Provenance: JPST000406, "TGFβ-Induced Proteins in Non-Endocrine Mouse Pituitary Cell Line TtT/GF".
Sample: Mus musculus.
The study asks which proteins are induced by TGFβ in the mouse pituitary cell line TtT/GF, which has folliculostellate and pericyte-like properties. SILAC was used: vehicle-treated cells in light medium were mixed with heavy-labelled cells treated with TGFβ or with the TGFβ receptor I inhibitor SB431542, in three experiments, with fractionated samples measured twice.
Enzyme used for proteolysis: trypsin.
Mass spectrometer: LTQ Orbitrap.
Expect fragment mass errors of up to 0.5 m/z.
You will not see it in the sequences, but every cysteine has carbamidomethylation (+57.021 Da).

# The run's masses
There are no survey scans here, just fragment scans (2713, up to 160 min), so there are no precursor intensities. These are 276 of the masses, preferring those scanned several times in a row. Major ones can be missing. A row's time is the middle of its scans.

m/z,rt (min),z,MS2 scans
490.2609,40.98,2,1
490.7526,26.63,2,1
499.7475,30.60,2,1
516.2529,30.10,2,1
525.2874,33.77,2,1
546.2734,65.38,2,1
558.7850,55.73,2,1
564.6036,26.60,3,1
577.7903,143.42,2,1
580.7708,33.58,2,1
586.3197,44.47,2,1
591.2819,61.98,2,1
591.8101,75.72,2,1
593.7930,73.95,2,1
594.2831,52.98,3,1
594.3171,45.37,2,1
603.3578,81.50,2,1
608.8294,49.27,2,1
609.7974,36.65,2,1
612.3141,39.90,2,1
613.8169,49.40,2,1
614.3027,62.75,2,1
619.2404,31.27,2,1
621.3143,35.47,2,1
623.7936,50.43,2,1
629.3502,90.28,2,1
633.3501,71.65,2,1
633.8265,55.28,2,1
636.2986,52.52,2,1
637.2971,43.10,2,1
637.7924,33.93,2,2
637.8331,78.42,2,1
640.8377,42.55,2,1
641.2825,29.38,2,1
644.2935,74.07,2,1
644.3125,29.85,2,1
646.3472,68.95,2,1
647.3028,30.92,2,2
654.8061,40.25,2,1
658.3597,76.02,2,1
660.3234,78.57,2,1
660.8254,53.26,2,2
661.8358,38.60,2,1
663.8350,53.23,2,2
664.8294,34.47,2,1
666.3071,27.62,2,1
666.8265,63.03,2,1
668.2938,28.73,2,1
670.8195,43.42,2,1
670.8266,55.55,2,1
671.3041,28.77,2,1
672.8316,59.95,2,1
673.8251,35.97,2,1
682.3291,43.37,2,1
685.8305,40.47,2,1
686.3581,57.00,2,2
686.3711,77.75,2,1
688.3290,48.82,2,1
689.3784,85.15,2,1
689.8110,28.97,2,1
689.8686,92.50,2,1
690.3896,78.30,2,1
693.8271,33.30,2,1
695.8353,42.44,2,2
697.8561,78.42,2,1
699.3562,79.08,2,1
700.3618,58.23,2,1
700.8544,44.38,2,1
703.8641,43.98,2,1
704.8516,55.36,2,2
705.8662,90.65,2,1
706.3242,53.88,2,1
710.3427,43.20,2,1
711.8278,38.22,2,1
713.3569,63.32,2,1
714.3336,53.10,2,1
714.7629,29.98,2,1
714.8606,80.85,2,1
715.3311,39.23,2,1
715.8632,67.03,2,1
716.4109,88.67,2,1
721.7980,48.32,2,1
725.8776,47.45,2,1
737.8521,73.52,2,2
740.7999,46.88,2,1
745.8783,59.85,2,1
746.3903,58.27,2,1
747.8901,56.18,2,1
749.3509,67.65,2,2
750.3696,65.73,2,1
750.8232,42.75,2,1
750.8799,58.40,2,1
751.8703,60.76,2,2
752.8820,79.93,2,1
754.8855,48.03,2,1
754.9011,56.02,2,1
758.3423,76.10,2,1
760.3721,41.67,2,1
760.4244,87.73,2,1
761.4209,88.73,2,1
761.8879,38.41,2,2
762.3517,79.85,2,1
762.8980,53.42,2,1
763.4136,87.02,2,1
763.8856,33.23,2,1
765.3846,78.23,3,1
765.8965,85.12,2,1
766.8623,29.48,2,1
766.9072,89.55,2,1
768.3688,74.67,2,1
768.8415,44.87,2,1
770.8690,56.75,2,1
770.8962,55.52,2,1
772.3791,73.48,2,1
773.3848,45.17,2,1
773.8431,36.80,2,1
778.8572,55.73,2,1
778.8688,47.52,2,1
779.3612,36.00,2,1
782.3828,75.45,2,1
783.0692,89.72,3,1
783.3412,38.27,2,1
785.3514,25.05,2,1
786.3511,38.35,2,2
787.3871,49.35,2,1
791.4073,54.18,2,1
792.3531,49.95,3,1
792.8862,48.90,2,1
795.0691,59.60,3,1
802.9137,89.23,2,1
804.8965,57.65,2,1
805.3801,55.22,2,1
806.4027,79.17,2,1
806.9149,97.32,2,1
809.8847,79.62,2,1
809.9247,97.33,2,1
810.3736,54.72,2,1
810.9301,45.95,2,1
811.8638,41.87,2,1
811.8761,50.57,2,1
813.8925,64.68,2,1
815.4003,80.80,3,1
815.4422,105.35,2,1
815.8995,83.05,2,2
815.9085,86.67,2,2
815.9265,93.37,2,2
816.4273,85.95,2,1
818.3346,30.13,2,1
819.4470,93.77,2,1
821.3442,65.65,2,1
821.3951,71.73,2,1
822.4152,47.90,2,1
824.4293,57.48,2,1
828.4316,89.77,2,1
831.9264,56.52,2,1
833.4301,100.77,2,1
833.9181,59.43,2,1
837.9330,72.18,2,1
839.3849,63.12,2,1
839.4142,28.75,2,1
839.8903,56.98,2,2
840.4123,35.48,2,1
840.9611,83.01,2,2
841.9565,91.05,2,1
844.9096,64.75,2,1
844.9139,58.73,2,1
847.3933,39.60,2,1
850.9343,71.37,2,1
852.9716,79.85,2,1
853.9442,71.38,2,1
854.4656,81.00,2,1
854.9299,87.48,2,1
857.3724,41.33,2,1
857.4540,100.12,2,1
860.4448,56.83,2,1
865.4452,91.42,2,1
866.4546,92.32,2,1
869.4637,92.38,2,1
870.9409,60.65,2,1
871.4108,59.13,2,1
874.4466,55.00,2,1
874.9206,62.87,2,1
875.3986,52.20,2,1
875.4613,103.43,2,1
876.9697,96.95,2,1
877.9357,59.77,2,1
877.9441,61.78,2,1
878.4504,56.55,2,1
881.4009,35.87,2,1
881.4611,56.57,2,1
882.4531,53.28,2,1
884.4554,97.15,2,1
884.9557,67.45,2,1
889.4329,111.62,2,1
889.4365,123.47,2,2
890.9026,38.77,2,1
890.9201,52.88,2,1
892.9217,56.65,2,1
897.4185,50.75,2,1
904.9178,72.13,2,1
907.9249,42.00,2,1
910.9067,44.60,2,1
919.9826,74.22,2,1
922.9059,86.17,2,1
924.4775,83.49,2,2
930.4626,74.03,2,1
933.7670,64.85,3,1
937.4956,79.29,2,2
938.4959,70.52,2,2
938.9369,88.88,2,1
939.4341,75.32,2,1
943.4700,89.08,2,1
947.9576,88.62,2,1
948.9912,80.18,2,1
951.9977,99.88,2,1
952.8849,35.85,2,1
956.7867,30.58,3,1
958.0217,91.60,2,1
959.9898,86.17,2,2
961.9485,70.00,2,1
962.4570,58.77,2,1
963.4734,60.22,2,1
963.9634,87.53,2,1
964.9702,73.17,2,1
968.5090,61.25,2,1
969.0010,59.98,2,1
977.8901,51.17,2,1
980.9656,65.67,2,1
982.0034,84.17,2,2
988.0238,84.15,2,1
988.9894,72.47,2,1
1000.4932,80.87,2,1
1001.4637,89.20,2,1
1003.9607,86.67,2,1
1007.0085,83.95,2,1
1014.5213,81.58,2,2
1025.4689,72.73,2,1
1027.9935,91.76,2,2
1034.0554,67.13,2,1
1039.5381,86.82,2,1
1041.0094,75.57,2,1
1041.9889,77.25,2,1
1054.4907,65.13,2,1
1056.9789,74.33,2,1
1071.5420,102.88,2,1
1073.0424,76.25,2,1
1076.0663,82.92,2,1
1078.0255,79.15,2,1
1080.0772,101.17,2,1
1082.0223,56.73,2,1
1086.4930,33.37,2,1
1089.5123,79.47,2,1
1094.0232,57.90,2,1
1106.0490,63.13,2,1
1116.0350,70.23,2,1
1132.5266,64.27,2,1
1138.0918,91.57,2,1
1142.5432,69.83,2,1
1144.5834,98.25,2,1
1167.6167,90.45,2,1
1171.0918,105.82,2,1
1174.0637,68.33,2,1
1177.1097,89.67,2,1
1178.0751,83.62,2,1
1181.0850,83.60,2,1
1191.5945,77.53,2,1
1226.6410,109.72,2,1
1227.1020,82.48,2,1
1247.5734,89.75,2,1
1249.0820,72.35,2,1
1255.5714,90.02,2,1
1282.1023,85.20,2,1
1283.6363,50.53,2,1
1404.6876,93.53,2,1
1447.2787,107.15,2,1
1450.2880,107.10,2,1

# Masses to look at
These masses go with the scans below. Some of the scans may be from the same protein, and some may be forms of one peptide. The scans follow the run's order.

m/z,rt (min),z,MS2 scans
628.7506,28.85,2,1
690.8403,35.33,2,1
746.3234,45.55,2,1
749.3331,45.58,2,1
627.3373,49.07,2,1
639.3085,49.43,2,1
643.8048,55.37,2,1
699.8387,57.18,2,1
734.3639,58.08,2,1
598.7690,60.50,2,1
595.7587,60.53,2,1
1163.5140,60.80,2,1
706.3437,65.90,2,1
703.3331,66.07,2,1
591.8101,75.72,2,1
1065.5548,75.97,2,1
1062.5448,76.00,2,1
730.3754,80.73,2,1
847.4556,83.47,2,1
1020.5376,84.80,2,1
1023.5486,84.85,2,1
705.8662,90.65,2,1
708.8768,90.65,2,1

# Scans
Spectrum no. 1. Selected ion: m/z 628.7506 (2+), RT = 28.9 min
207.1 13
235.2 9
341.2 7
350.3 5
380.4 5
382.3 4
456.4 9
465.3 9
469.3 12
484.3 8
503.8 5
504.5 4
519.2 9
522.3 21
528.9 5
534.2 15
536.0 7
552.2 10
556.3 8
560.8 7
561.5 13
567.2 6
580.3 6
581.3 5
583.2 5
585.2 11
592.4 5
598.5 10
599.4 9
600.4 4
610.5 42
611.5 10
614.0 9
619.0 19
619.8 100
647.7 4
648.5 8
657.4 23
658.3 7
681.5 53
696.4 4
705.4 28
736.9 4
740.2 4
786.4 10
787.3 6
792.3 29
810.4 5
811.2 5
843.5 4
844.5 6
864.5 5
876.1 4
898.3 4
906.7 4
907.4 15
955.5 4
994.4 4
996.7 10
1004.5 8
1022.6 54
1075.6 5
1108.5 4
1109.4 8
Ranked matches:
  SFDDSGSGYCR[Label:13C(6)] [99%]
Assigned peaks: a2 = 207.1, b2 = 235.2, y2 = 341.2, b3 = 350.3, b4 = 465.3, b5-H2O = 534.2, b5 = 552.2, y10++ = 585.2, precursor-H2O++ = 619.8, b7 = 696.4, y6 = 705.4, y7 = 792.3, b9-H2O = 898.3, y8 = 907.4, y9-H2O = 1004.5, y9 = 1022.6

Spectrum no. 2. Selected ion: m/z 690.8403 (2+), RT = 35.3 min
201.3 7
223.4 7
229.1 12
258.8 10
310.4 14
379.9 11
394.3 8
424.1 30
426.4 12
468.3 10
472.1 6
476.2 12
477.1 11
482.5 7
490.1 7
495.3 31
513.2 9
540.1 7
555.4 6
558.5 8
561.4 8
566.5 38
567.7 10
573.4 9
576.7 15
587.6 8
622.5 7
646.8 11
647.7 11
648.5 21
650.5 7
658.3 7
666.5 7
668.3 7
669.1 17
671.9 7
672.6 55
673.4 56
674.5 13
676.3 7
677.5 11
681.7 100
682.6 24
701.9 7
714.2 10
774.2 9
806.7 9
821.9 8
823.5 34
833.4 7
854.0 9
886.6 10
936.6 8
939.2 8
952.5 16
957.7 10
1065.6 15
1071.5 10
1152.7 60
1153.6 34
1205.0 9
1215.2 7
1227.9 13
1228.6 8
Ranked matches:
  VESLEQEAANER[Label:13C(6)] [99%]
Assigned peaks: a2 = 201.3, b2 = 229.1, y2 = 310.4, y3 = 424.1, y4 = 495.3, b5 = 558.5, y5 = 566.5, a6 = 658.3, b6-H2O = 668.3, y6-H2O = 677.5, precursor-H2O++ = 681.7, y7 = 823.5, b8 = 886.6, y8 = 952.5, y9 = 1065.6, b10 = 1071.5, y10 = 1152.7, y10 isotope = 1153.6

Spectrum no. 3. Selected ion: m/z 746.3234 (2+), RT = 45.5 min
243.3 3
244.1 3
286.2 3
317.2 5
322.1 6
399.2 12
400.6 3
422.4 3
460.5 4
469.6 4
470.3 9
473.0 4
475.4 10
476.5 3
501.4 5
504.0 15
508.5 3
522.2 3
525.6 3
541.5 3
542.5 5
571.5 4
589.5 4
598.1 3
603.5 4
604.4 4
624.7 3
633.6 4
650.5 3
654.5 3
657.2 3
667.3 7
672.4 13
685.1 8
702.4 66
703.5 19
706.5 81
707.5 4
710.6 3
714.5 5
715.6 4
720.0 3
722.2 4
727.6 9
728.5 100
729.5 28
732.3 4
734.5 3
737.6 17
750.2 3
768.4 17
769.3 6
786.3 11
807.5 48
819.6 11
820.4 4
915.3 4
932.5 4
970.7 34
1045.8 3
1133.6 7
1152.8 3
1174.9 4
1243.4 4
Ranked matches:
  ENDYYTPTGEFR [99%]
Assigned peaks: b2 = 244.1, y2 = 322.1, b4-H2O = 504.0, y4 = 508.5, b4 = 522.2, a5 = 657.2, b5-H2O = 667.3, y6 = 706.5, y6 isotope = 707.5, precursor-H2O++ = 737.6, b6-H2O = 768.4, b6 = 786.3, y7 = 807.5, y8 = 970.7, y9 = 1133.6

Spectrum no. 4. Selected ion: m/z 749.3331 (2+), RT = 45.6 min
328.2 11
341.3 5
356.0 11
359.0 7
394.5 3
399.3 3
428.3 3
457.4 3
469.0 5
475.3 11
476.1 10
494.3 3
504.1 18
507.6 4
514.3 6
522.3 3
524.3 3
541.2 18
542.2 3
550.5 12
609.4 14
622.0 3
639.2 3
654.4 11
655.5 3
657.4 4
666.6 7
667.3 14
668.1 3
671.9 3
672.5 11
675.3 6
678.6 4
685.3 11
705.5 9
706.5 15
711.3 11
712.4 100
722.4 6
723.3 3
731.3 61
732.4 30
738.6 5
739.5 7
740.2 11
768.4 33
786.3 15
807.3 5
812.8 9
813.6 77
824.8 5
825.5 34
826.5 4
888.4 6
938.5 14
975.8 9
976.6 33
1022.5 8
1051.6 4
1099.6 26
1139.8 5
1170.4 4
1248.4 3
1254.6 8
Against scan 3, the neutral mass is about 6.02 Da heavier. Shared peaks include scan 3's b4 and b6. Moved by the same mass: that scan's y2 to 328.2, y4 to 514.3, y6 to 712.4, y7 to 813.6, y8 to 976.6.
Ranked matches:
  ENDYYTPTGEFR[Label:13C(6)] [99%]
Assigned peaks: y2 = 328.2, b3 = 359.0, a4 = 494.3, b4-H2O = 504.1, y4 = 514.3, b4 = 522.3, a5 = 657.4, b5-H2O = 667.3, b5 = 685.3, y6 = 712.4, precursor-H2O++ = 740.2, b6-H2O = 768.4, b6 = 786.3, y7 = 813.6, y8 = 976.6, b10 = 1170.4, y10 = 1254.6

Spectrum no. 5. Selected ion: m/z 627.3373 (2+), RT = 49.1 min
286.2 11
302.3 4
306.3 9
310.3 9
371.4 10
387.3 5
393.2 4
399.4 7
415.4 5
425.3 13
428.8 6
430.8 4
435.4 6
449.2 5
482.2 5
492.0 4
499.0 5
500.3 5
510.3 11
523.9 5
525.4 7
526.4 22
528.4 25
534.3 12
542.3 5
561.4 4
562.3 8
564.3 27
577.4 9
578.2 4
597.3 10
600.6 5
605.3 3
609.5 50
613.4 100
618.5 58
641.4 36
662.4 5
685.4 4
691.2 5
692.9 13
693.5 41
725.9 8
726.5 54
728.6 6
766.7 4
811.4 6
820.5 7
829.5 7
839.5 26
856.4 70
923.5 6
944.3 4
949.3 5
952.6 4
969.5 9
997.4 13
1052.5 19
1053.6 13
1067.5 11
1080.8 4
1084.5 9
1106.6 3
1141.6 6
Ranked matches:
  VSDLLLSTDER[Label:13C(6)] [99%]
Assigned peaks: b3 = 302.3, y2 = 310.3, a4 = 387.3, b4 = 415.4, y3 = 425.3, b5-H2O = 510.3, y4 = 526.4, b5 = 528.4, y9++ = 534.3, y5 = 613.4, precursor-H2O++ = 618.5, b6 = 641.4, y6 = 726.5, b7 = 728.6, b8 = 829.5, y7 = 839.5, y8 = 952.6

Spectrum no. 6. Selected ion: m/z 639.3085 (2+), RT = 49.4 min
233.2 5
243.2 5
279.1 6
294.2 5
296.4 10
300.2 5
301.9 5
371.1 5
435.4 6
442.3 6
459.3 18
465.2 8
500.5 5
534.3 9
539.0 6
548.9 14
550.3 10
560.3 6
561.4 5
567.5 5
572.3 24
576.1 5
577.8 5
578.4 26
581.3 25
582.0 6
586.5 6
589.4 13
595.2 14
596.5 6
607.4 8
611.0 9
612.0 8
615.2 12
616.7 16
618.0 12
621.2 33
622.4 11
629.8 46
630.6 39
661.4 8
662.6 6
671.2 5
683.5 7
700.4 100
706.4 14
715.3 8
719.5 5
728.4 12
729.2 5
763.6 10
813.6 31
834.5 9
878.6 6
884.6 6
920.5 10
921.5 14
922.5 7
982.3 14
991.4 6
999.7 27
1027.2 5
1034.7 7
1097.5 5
Ranked matches:
  YDDAIQLYDR[Label:13C(6)] [99%]
Assigned peaks: y2 = 296.4, y3-NH3 = 442.3, y3 = 459.3, b4 = 465.2, y8++ = 500.5, b5-H2O = 560.3, y4 = 572.3, b5 = 578.4, precursor-H2O++ = 629.8, y5-NH3 = 683.5, y5 = 700.4, b6 = 706.4, y6 = 813.6, y7 = 884.6, y8 = 999.7, b9 = 1097.5

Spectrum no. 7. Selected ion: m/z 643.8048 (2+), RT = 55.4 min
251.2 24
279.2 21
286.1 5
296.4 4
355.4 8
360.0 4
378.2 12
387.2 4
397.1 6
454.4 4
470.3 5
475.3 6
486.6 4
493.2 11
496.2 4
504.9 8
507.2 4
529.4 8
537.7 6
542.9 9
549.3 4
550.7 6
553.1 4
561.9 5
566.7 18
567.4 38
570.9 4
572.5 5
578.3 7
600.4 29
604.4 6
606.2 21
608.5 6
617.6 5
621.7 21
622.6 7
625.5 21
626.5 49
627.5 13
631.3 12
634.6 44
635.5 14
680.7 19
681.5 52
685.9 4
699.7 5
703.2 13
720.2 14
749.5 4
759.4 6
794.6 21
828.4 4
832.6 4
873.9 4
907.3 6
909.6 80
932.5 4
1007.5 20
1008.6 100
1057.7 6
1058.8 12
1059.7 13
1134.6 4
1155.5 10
Ranked matches:
  MFVDLNPDSDK[Label:13C(6)] [99%]
Assigned peaks: a2 or y2-NH3 = 251.2, b2 = 279.2, y3 = 355.4, b3 = 378.2, y4 = 470.3, b4-H2O = 475.3, b4 = 493.2, y9++ = 504.9, y5-H2O = 549.3, y5 = 567.4, b5 = 606.2, precursor-H2O++ = 634.6, y6 = 681.5, b6 = 720.2, y7 = 794.6, y8 = 909.6, b8 = 932.5, y9 = 1008.6, b10 = 1134.6, y10 = 1155.5

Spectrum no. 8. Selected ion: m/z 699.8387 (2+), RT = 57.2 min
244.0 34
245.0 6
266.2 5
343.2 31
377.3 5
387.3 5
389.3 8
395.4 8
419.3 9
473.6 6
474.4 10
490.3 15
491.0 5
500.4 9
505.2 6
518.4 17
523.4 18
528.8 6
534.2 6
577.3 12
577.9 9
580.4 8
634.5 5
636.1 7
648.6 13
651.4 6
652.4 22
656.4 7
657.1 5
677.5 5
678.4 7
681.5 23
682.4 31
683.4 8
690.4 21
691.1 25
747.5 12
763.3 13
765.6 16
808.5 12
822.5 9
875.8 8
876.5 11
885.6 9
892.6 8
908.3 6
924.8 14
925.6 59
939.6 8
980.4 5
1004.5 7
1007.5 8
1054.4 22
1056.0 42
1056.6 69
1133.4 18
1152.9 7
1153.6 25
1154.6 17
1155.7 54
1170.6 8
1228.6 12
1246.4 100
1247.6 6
Ranked matches:
  DQVMCIEQEIK[Label:13C(6)] [99%]
Assigned peaks: b2 = 244.0, y2 = 266.2, b3 = 343.2, y3-H2O = 377.3, y3 = 395.4, y4 = 523.4, y8++ = 528.8, y5 = 652.4, precursor-H2O++ = 691.1, b6 or y6-H2O = 747.5, y6 = 765.6, b7 = 876.5, y7 = 925.6, b8 = 1004.5, y8 = 1056.6, b9 = 1133.4, y9 = 1155.7, b10-H2O = 1228.6

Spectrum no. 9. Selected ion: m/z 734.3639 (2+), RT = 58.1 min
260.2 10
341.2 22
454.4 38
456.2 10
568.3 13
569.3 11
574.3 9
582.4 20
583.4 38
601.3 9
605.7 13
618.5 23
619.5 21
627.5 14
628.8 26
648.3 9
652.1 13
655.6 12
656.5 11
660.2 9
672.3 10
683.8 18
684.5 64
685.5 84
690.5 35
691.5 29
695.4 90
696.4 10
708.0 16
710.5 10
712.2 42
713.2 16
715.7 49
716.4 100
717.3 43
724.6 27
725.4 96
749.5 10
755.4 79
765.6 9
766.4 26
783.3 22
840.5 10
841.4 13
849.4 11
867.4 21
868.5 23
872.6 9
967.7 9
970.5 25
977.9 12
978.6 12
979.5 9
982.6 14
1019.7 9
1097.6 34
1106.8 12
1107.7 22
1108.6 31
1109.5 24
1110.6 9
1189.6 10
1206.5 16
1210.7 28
Ranked matches:
  EQIDNLATELCR[Label:13C(6)] [99%]
Assigned peaks: y2 = 341.2, y3 = 454.4, y4 = 583.4, y5 = 684.5, b6-H2O = 695.4, precursor-H2O++ = 725.4, y6 = 755.4, b7-H2O = 766.4, y7 or b8-NH3 = 868.5, y8 = 982.6, y9 = 1097.6, y10 = 1210.7

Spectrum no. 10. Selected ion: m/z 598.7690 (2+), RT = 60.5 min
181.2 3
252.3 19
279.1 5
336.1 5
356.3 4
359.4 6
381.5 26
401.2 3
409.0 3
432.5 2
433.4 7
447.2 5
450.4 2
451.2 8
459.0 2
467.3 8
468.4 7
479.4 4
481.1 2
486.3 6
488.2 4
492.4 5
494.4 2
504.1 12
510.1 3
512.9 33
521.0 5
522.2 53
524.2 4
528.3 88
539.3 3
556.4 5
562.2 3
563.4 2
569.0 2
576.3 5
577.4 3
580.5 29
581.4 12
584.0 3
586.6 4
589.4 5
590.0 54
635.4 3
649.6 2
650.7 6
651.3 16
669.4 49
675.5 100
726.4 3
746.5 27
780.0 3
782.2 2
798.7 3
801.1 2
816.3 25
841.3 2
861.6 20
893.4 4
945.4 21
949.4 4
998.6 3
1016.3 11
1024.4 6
Ranked matches:
  GDYDAFFEAR[Label:13C(6)] [99%]
Assigned peaks: y1 = 181.2, y2 = 252.3, b3 = 336.1, y3 = 381.5, b4 = 451.2, b5-H2O or y8-H2O++ = 504.1, y8++ = 512.9, b5 = 522.2, y4 = 528.3, precursor-H2O++ = 590.0, b6-H2O = 651.3, b6 = 669.4, y5 = 675.5, y6 = 746.5, b7 = 816.3, y7 = 861.6, b8 = 945.4, b9 = 1016.3, y8 = 1024.4

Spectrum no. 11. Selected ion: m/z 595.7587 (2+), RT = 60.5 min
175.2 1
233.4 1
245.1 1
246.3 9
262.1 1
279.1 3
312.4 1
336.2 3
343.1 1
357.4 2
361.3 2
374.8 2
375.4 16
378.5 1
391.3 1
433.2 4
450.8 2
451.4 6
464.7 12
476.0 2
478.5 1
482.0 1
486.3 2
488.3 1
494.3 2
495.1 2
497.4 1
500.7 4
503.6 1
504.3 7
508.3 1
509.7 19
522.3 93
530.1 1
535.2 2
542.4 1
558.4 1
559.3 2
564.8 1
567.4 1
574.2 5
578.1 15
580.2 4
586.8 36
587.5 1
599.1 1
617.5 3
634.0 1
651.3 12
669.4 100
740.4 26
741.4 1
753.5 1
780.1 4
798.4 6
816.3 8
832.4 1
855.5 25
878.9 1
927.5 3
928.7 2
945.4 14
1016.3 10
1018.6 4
Relative to scan 10, the neutral mass is about 6.02 Da lighter. Shared peaks include that scan's b3, b4, b7, b8 and b9. Shifted by that mass: that scan's y2 to 246.3, y3 to 375.4, y5 to 669.4, y6 to 740.4, y7 to 855.5.
Ranked matches:
  GDYDAFFEAR [99%]
Assigned peaks: y2 = 246.3, b3 = 336.2, y3 = 375.4, b4-H2O = 433.2, b4 = 451.4, a5 = 494.3, y8++ = 509.7, y4 or b5 = 522.3, precursor-H2O++ = 586.8, b6-H2O = 651.3, y5 = 669.4, y6 = 740.4, y6 isotope = 741.4, b7-H2O = 798.4, b7 = 816.3, y7 = 855.5, b8-H2O = 927.5, b8-H2O isotope = 928.7, b8 = 945.4, b9 = 1016.3, y8 = 1018.6

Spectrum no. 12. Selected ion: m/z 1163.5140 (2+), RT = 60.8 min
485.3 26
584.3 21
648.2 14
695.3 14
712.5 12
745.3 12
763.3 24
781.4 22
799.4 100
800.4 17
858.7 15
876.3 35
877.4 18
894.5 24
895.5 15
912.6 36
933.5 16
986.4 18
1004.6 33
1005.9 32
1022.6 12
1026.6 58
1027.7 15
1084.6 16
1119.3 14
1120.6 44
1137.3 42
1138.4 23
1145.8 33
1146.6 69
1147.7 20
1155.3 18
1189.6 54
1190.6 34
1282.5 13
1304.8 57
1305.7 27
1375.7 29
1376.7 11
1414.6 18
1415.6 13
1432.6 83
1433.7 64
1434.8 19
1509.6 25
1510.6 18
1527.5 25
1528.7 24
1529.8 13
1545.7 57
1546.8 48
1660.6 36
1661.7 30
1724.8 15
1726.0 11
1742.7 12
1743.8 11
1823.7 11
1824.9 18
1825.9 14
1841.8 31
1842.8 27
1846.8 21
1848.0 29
Ranked matches:
  TGGTYGEDLGADYNLSQVCDGK[Label:13C(6)] [99%]
Assigned peaks: y4 = 485.3, y5 = 584.3, b7-H2O = 648.2, y6-NH3 = 695.3, y6 = 712.5, b8-H2O = 763.3, b8 = 781.4, y7 = 799.4, y7 isotope = 800.4, b9-H2O = 876.3, b9-H2O isotope = 877.4, b9 = 894.5, b9 isotope = 895.5, y8 = 912.6, b10-H2O = 933.5, b11-H2O = 1004.6, y18++ = 1005.9, b11 = 1022.6, y9 = 1026.6, y9 isotope = 1027.7, y20++ = 1084.6, b12 = 1137.3, b12 isotope = 1138.4, y10 = 1189.6, y10 isotope = 1190.6, b13-H2O = 1282.5, y11 = 1304.8, y11 isotope = 1305.7, y12 = 1375.7, y12 isotope = 1376.7, b14 = 1414.6, b14 isotope = 1415.6, y13 = 1432.6, y13 isotope = 1433.7, b15-H2O = 1509.6, y14 = 1545.7, y14 isotope = 1546.8, y15 = 1660.6, y15 isotope = 1661.7, b17-H2O = 1724.8, b17 = 1742.7, b17 isotope = 1743.8, b18-NH3 = 1824.9, b18-NH3 isotope = 1825.9, b18 = 1841.8, b18 isotope = 1842.8, y17 = 1846.8

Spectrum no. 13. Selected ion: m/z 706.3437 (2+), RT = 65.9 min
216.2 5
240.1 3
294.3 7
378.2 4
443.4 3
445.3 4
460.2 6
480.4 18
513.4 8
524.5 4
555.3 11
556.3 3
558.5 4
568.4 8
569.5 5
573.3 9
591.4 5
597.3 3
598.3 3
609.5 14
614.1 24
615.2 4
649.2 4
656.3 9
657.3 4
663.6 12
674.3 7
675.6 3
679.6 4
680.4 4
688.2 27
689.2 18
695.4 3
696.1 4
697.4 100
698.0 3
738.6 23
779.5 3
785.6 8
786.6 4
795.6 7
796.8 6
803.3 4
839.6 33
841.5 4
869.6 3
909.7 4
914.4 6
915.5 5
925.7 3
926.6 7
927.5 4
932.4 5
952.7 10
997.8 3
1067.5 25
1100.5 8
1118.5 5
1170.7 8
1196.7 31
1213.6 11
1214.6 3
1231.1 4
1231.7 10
Ranked matches:
  NTEDLTEEWLR[Label:13C(6)] [99%]
Assigned peaks: b2 = 216.2, y2 = 294.3, b4-NH3 = 443.4, b4 = 460.2, y3 = 480.4, b5-H2O = 555.3, b5 = 573.3, y4-H2O = 591.4, y4 = 609.5, b6-H2O = 656.3, b6 = 674.3, precursor-H2O++ = 697.4, y5 = 738.6, b7-H2O = 785.6, b7 = 803.3, y6 = 839.6, b8-H2O = 914.4, b8 = 932.4, y7 = 952.7, y8 = 1067.5, b9-H2O = 1100.5, b9 = 1118.5, y9 = 1196.7, b10-H2O = 1213.6, b10 = 1231.7

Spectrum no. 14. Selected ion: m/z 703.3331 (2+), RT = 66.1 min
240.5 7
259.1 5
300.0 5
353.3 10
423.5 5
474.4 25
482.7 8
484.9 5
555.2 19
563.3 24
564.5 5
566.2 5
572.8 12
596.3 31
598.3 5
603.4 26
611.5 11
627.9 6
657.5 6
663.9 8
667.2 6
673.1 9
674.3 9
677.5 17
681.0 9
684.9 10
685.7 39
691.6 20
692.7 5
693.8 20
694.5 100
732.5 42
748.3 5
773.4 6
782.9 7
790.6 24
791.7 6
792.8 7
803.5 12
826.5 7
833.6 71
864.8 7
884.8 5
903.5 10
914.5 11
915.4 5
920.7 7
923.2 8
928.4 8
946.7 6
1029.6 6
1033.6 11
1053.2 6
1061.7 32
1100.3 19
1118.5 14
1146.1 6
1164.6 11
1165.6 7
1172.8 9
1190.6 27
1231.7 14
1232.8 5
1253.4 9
Relative to scan 13, the neutral mass is about 6.02 Da lighter. Shared peaks include scan 13's b6, b7, b9 and b10. Moved by the same mass: scan 13's y3 to 474.4, y4 to 603.4, y5 to 732.5, y6 to 833.6, y7 to 946.7.
Ranked matches:
  NTEDLTEEWLR [99%]
Assigned peaks: y3 = 474.4, y4 = 603.4, b6-NH3 = 657.5, b6 = 674.3, precursor-H2O++ = 694.5, y5 = 732.5, b7 = 803.5, y6 = 833.6, b8-H2O = 914.5, y7 = 946.7, y8 = 1061.7, b9 = 1118.5, y9 = 1190.6, b10 = 1231.7, b10 isotope = 1232.8

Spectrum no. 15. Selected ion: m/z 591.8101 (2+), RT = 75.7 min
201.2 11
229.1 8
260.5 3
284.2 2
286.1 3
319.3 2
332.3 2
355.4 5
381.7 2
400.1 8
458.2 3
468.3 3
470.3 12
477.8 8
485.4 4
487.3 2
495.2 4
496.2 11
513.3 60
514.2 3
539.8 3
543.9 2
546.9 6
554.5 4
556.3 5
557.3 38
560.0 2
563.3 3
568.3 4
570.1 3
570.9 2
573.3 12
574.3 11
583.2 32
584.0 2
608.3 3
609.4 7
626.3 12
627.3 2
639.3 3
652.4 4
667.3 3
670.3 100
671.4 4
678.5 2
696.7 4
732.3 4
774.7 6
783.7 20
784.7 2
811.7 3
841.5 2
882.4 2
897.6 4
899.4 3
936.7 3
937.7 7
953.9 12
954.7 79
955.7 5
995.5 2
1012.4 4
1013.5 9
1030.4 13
Ranked matches:
  DIGNIISDAMK[Label:13C(6)] [99%]
Assigned peaks: a2 = 201.2, b2 = 229.1, y2 = 284.2, b3 = 286.1, b4 = 400.1, y4 = 470.3, y9++ = 477.8, b5-NH3 = 496.2, b5 = 513.3, b5 isotope = 514.2, y5 = 557.3, precursor-H2O++ = 583.2, b6-H2O = 608.3, b6-NH3 = 609.4, b6 = 626.3, b6 isotope = 627.3, y6-H2O = 652.4, y6 = 670.3, y6 isotope = 671.4, b9-NH3 = 882.4, y8 = 897.6, b9 = 899.4, y9 = 954.7, y9 isotope = 955.7, b10-H2O = 1012.4, b10-NH3 = 1013.5, b10 = 1030.4

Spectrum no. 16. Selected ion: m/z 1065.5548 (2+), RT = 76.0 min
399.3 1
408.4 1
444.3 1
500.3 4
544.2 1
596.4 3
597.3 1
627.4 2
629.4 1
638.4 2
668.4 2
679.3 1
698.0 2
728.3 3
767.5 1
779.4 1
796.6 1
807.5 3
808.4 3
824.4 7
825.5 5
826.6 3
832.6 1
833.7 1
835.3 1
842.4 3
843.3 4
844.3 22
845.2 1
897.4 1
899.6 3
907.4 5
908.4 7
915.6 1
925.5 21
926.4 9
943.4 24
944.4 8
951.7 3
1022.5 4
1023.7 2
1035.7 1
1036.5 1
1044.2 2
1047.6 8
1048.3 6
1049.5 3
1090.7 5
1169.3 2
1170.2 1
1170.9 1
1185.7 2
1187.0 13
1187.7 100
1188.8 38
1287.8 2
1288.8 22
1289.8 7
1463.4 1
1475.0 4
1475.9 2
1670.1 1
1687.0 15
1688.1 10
Ranked matches:
  EVSQPDWTPPPEVTLSLTK[Label:13C(6)] [99%]
Assigned peaks: y6 = 668.4, b7-H2O = 824.4, b7 = 842.4, y15++ = 844.3, b8-H2O = 925.5, b8 = 943.4, b8 isotope = 944.4, y17++ = 951.7, b9-H2O = 1022.5, y10 = 1090.7, y11 = 1187.7, y11 isotope = 1188.8, y12 = 1288.8, y12 isotope = 1289.8, y13 = 1475.0, y13 isotope = 1475.9, y15 = 1687.0, y15 isotope = 1688.1

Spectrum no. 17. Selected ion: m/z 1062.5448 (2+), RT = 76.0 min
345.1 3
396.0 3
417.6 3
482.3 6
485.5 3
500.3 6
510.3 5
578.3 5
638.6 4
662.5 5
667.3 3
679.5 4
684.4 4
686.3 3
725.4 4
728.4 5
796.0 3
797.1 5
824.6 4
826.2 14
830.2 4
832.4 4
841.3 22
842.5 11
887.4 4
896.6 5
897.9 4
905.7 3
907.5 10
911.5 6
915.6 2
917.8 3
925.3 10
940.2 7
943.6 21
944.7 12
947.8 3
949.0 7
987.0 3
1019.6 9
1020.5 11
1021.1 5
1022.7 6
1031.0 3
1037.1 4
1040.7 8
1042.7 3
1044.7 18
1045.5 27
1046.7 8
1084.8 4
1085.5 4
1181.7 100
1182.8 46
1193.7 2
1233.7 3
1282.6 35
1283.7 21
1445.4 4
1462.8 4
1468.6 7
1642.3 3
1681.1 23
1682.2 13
Relative to scan 16, the neutral mass is about 6.02 Da lighter. Recurring here: scan 16's b8. Shifted by that mass: scan 16's y6 to 662.5, y10 to 1084.8, y11 to 1181.7, y12 to 1282.6, y15 to 1681.1.
Ranked matches:
  EVSQPDWTPPPEVTLSLTK [90%]
Assigned peaks: b6-H2O = 638.6, y6 = 662.5, b7-H2O = 824.6, y15++ = 841.3, a8 = 915.6, b8-H2O = 925.3, b8 = 943.6, b8 isotope = 944.7, b9-H2O = 1022.7, b9 = 1040.7, y10 = 1084.8, y11 = 1181.7, y11 isotope = 1182.8, y12 = 1282.6, y12 isotope = 1283.7, b13 = 1462.8, y15 = 1681.1, y15 isotope = 1682.2

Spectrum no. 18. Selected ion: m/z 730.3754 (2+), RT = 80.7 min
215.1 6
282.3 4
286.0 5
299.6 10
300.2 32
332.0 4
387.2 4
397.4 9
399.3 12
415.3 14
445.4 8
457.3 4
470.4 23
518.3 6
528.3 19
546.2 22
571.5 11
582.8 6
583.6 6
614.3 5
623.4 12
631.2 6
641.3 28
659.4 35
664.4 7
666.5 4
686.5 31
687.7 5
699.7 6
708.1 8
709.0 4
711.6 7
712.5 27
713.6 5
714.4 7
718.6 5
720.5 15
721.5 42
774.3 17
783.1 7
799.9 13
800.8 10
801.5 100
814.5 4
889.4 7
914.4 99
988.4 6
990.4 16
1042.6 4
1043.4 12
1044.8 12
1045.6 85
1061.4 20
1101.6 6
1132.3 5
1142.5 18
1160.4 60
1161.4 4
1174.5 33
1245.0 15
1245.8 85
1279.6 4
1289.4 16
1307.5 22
Ranked matches:
  TLAEMIDDTAVFK[Label:13C(6)] [99%]
Assigned peaks: b2 = 215.1, y2-H2O = 282.3, b3 = 286.0, y2 = 300.2, a4 = 387.2, b4-H2O = 397.4, y3 = 399.3, b4 = 415.3, y4 = 470.4, a5 = 518.3, b5-H2O = 528.3, b5 = 546.2, y5 = 571.5, y11++ = 623.4, b6-H2O = 641.3, b6 = 659.4, y6 = 686.5, y6 isotope = 687.7, precursor-H2O++ = 721.5, b7 = 774.3, y7 = 801.5, b8 = 889.4, y8 = 914.4, b9 = 990.4, b10-H2O = 1043.4, y9 = 1045.6, b10 = 1061.4, b11-H2O = 1142.5, b11 = 1160.4, b11 isotope = 1161.4, y10 = 1174.5, y11 = 1245.8, a12 = 1279.6, b12-H2O = 1289.4, b12 = 1307.5

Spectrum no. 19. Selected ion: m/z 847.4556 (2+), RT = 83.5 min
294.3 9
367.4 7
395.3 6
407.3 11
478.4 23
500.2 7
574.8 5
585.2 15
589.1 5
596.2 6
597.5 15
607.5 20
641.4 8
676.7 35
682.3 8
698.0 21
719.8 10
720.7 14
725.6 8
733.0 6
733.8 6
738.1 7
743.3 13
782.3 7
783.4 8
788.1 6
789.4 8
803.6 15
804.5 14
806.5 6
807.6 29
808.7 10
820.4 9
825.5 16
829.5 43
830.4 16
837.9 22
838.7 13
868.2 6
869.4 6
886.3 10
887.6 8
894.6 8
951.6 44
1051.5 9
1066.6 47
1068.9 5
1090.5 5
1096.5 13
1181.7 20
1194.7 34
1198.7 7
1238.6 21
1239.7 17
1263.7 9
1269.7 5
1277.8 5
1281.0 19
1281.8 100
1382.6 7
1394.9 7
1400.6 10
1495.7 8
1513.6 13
Ranked matches:
  EGLISQDGSSLEALLR[Label:13C(6)] [99%]
Assigned peaks: y2 = 294.3, b4-H2O = 395.3, y3 = 407.3, y4 = 478.4, b5 = 500.2, y11-H2O++ = 589.1, y5 = 607.5, y12++ = 641.4, y13++ = 698.0, y6 = 720.7, b7 = 743.3, b8-H2O = 782.3, b8-NH3 = 783.4, y7 = 807.6, y7 isotope = 808.7, b9-H2O = 869.4, y8 = 894.6, y9 = 951.6, y10 = 1066.6, y11 = 1194.7, b12-H2O = 1198.7, y12-H2O = 1263.7, b13-H2O = 1269.7, y12 = 1281.8, b14-H2O = 1382.6, y13 = 1394.9

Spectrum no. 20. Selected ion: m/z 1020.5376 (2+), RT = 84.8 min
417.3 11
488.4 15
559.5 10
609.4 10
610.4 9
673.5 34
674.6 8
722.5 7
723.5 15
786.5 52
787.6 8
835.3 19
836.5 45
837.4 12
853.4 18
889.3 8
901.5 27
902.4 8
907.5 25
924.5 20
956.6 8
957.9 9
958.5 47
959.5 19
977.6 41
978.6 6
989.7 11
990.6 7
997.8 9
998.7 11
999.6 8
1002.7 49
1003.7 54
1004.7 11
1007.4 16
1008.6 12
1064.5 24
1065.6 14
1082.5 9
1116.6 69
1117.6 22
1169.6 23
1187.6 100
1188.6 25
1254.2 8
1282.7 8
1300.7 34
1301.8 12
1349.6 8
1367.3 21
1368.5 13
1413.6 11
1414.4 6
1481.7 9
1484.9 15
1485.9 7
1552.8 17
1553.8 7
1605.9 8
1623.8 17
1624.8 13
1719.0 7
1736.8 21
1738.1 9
Ranked matches:
  EANLQALIATGGDINAAIER [99%]
Assigned peaks: y3 = 417.3, y4 = 488.4, y5 = 559.5, b6-H2O = 609.4, y6 = 673.5, y6 isotope = 674.6, b7-H2O = 722.5, b7-NH3 = 723.5, y7 = 786.5, y7 isotope = 787.6, b8-NH3 = 836.5, b8-NH3 isotope = 837.4, b8 = 853.4, y8 = 901.5, y8 isotope = 902.4, b9-NH3 = 907.5, b9 = 924.5, y9 = 958.5, y9 isotope = 959.5, b11-H2O = 1064.5, b11 = 1082.5, y11 = 1116.6, y11 isotope = 1117.6, y12-H2O = 1169.6, y12 = 1187.6, y12 isotope = 1188.6, y13-H2O = 1282.7, y13 = 1300.7, y13 isotope = 1301.8, b14-H2O = 1349.6, b15 = 1481.7, y15 = 1484.9, y15 isotope = 1485.9, b16 = 1552.8, b16 isotope = 1553.8, b17-H2O = 1605.9, b17 = 1623.8, b17 isotope = 1624.8, b18-H2O = 1719.0, b18 = 1736.8

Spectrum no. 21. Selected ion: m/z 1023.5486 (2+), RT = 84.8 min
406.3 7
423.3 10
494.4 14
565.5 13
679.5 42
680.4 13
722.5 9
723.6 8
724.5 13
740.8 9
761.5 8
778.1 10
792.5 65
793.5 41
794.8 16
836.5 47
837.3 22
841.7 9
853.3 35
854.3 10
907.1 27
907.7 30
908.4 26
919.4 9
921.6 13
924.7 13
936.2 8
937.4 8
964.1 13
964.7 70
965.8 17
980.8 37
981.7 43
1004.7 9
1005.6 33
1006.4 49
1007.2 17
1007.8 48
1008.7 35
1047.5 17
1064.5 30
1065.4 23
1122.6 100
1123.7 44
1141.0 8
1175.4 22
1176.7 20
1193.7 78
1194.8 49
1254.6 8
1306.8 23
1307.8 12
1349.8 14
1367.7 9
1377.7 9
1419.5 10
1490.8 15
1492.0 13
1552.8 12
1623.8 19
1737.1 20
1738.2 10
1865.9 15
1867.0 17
Against scan 20, this peptide measures about 6.02 Da heavier. Recurring here: scan 20's b8, b9, b16, b17 and b18. Shifted by that mass: that scan's y3 to 423.3, y4 to 494.4, y5 to 565.5, y6 to 679.5, y7 to 792.5.
Ranked matches:
  EANLQALIATGGDINAAIER[Label:13C(6)] [99%]
Assigned peaks: y3-NH3 = 406.3, y3 = 423.3, y4 = 494.4, y5 = 565.5, y6 = 679.5, y6 isotope = 680.4, b7-H2O = 722.5, y7 = 792.5, y7 isotope = 793.5, b8-NH3 = 836.5, b8-NH3 isotope = 837.3, b8 = 853.3, b8 isotope = 854.3, y8 or b9-NH3 = 907.7, b9 = 924.7, y9 = 964.7, y9 isotope = 965.8, y10-NH3 = 1004.7, y11 = 1122.6, y11 isotope = 1123.7, y12-NH3 = 1176.7, y12 = 1193.7, y12 isotope = 1194.8, b13 = 1254.6, y13 = 1306.8, y13 isotope = 1307.8, b14-H2O = 1349.8, b14 = 1367.7, y15 = 1490.8, y15 isotope = 1492.0, b16 = 1552.8, b17 = 1623.8, b18 = 1737.1, b18 isotope = 1738.2, b19 = 1865.9, b19 isotope = 1867.0

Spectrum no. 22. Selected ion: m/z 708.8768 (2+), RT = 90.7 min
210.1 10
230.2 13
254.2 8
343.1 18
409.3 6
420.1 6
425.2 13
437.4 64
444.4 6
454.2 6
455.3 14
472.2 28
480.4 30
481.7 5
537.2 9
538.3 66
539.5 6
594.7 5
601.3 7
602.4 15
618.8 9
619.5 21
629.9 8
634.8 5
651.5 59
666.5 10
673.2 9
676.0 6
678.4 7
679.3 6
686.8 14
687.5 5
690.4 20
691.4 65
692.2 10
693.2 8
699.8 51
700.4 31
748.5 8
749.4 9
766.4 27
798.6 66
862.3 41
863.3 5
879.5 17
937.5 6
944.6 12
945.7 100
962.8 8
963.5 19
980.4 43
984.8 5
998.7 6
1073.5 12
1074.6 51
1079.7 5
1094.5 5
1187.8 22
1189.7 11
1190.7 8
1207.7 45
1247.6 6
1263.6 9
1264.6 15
Ranked matches:
  DNLEFFLTNLGK[Label:13C(6)] [99%]
Assigned peaks: y2 = 210.1, b2 = 230.2, b3 = 343.1, y4 = 437.4, a4 = 444.4, b4-H2O = 454.2, b4-NH3 = 455.3, b4 = 472.2, y5 = 538.3, y5 isotope = 539.5, y10++ = 594.7, b5-H2O = 601.3, b5-NH3 = 602.4, b5 = 619.5, y6 = 651.5, precursor-H2O++ = 699.8, b6-H2O = 748.5, b6-NH3 = 749.4, b6 = 766.4, y7 = 798.6, b7 = 879.5, y8 = 945.7, b8-NH3 = 963.5, b8 = 980.4, y9 = 1074.6, b9 = 1094.5, y10 = 1187.8, b10-H2O = 1189.7, b10 = 1207.7, b11-NH3 = 1247.6, b11 = 1264.6

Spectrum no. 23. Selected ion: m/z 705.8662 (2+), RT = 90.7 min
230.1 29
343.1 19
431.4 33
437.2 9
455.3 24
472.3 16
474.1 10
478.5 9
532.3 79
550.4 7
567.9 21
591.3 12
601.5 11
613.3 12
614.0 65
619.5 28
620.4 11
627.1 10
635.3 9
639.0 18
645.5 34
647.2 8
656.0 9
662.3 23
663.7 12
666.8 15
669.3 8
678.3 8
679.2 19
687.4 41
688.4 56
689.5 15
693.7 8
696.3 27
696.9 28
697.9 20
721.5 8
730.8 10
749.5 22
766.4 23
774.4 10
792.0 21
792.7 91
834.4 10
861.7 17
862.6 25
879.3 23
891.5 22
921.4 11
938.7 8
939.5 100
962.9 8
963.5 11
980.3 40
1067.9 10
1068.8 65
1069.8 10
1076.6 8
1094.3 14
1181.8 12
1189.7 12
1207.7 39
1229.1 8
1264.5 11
Relative to scan 22, this peptide measures about 6.02 Da lighter. The peaks in common include that scan's b3, b4, b5, b6, b7, b8, b10 and b11. Moved by the same mass: that scan's y4 to 431.4, y5 to 532.3, y6 to 645.5, y7 to 792.7, y8 to 939.5.
Ranked matches:
  DNLEFFLTNLGK [99%]
Assigned peaks: b2 = 230.1, b3 = 343.1, y4 = 431.4, b4-NH3 = 455.3, b4 = 472.3, y5 = 532.3, a5 or y10++ = 591.3, b5-H2O = 601.5, b5 = 619.5, b5 isotope = 620.4, y6 = 645.5, precursor-H2O++ = 696.9, b6-NH3 = 749.5, b6 = 766.4, y7 = 792.7, b7 = 879.3, y8 = 939.5, b8-NH3 = 963.5, b8 = 980.3, y9 = 1068.8, y9 isotope = 1069.8, b9-H2O = 1076.6, y10 = 1181.8, b10-H2O = 1189.7, b10 = 1207.7, b11 = 1264.5

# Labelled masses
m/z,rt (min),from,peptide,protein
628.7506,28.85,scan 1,SFDDSGSGYCR[Label:13C(6)],Fasn
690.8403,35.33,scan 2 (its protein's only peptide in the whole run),VESLEQEAANER[Label:13C(6)],App (rests on one peptide)
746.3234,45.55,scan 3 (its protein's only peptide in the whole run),ENDYYTPTGEFR,Stt3a (rests on one peptide)
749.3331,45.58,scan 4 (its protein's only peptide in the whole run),ENDYYTPTGEFR[Label:13C(6)],Stt3a (rests on one peptide)
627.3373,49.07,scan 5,VSDLLLSTDER[Label:13C(6)],Fasn
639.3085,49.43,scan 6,YDDAIQLYDR[Label:13C(6)],Emc2
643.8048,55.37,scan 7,MFVDLNPDSDK[Label:13C(6)],Gnaq (or a close relative)
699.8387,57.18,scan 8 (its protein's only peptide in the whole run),DQVMCIEQEIK[Label:13C(6)],Stat1 (rests on one peptide)
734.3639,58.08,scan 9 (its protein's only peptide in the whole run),EQIDNLATELCR[Label:13C(6)],Snapin (rests on one peptide)
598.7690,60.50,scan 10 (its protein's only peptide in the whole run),GDYDAFFEAR[Label:13C(6)],Sh3bgrl (rests on one peptide)
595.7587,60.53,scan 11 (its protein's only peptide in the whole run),GDYDAFFEAR,Sh3bgrl (rests on one peptide)
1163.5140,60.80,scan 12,TGGTYGEDLGADYNLSQVCDGK[Label:13C(6)],Fasn
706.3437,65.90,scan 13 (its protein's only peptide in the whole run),NTEDLTEEWLR[Label:13C(6)],Gmfb (rests on one peptide)
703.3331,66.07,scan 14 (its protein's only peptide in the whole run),NTEDLTEEWLR,Gmfb (rests on one peptide)
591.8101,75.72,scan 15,DIGNIISDAMK[Label:13C(6)],Hspd1
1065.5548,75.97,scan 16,EVSQPDWTPPPEVTLSLTK[Label:13C(6)],Pdia4
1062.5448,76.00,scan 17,EVSQPDWTPPPEVTLSLTK,Pdia4
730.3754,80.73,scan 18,TLAEMIDDTAVFK[Label:13C(6)],Ikbip
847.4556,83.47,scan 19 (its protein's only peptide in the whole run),EGLISQDGSSLEALLR[Label:13C(6)],Dpf2 (rests on one peptide)
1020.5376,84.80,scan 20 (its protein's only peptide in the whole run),EANLQALIATGGDINAAIER,Ubqln1 (or a close relative) (rests on one peptide)
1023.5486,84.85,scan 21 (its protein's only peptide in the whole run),EANLQALIATGGDINAAIER[Label:13C(6)],Ubqln1 (or a close relative) (rests on one peptide)
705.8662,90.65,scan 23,DNLEFFLTNLGK,Fasn
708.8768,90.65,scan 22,DNLEFFLTNLGK[Label:13C(6)],Fasn

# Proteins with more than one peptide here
- Scans 1, 5, 12, 22 and 23: 4 peptides of Fatty acid synthase (Fasn, P19096). These scans cover residues 214-224, 534-544, 791-802 and 2443-2464 of its 2504 residues.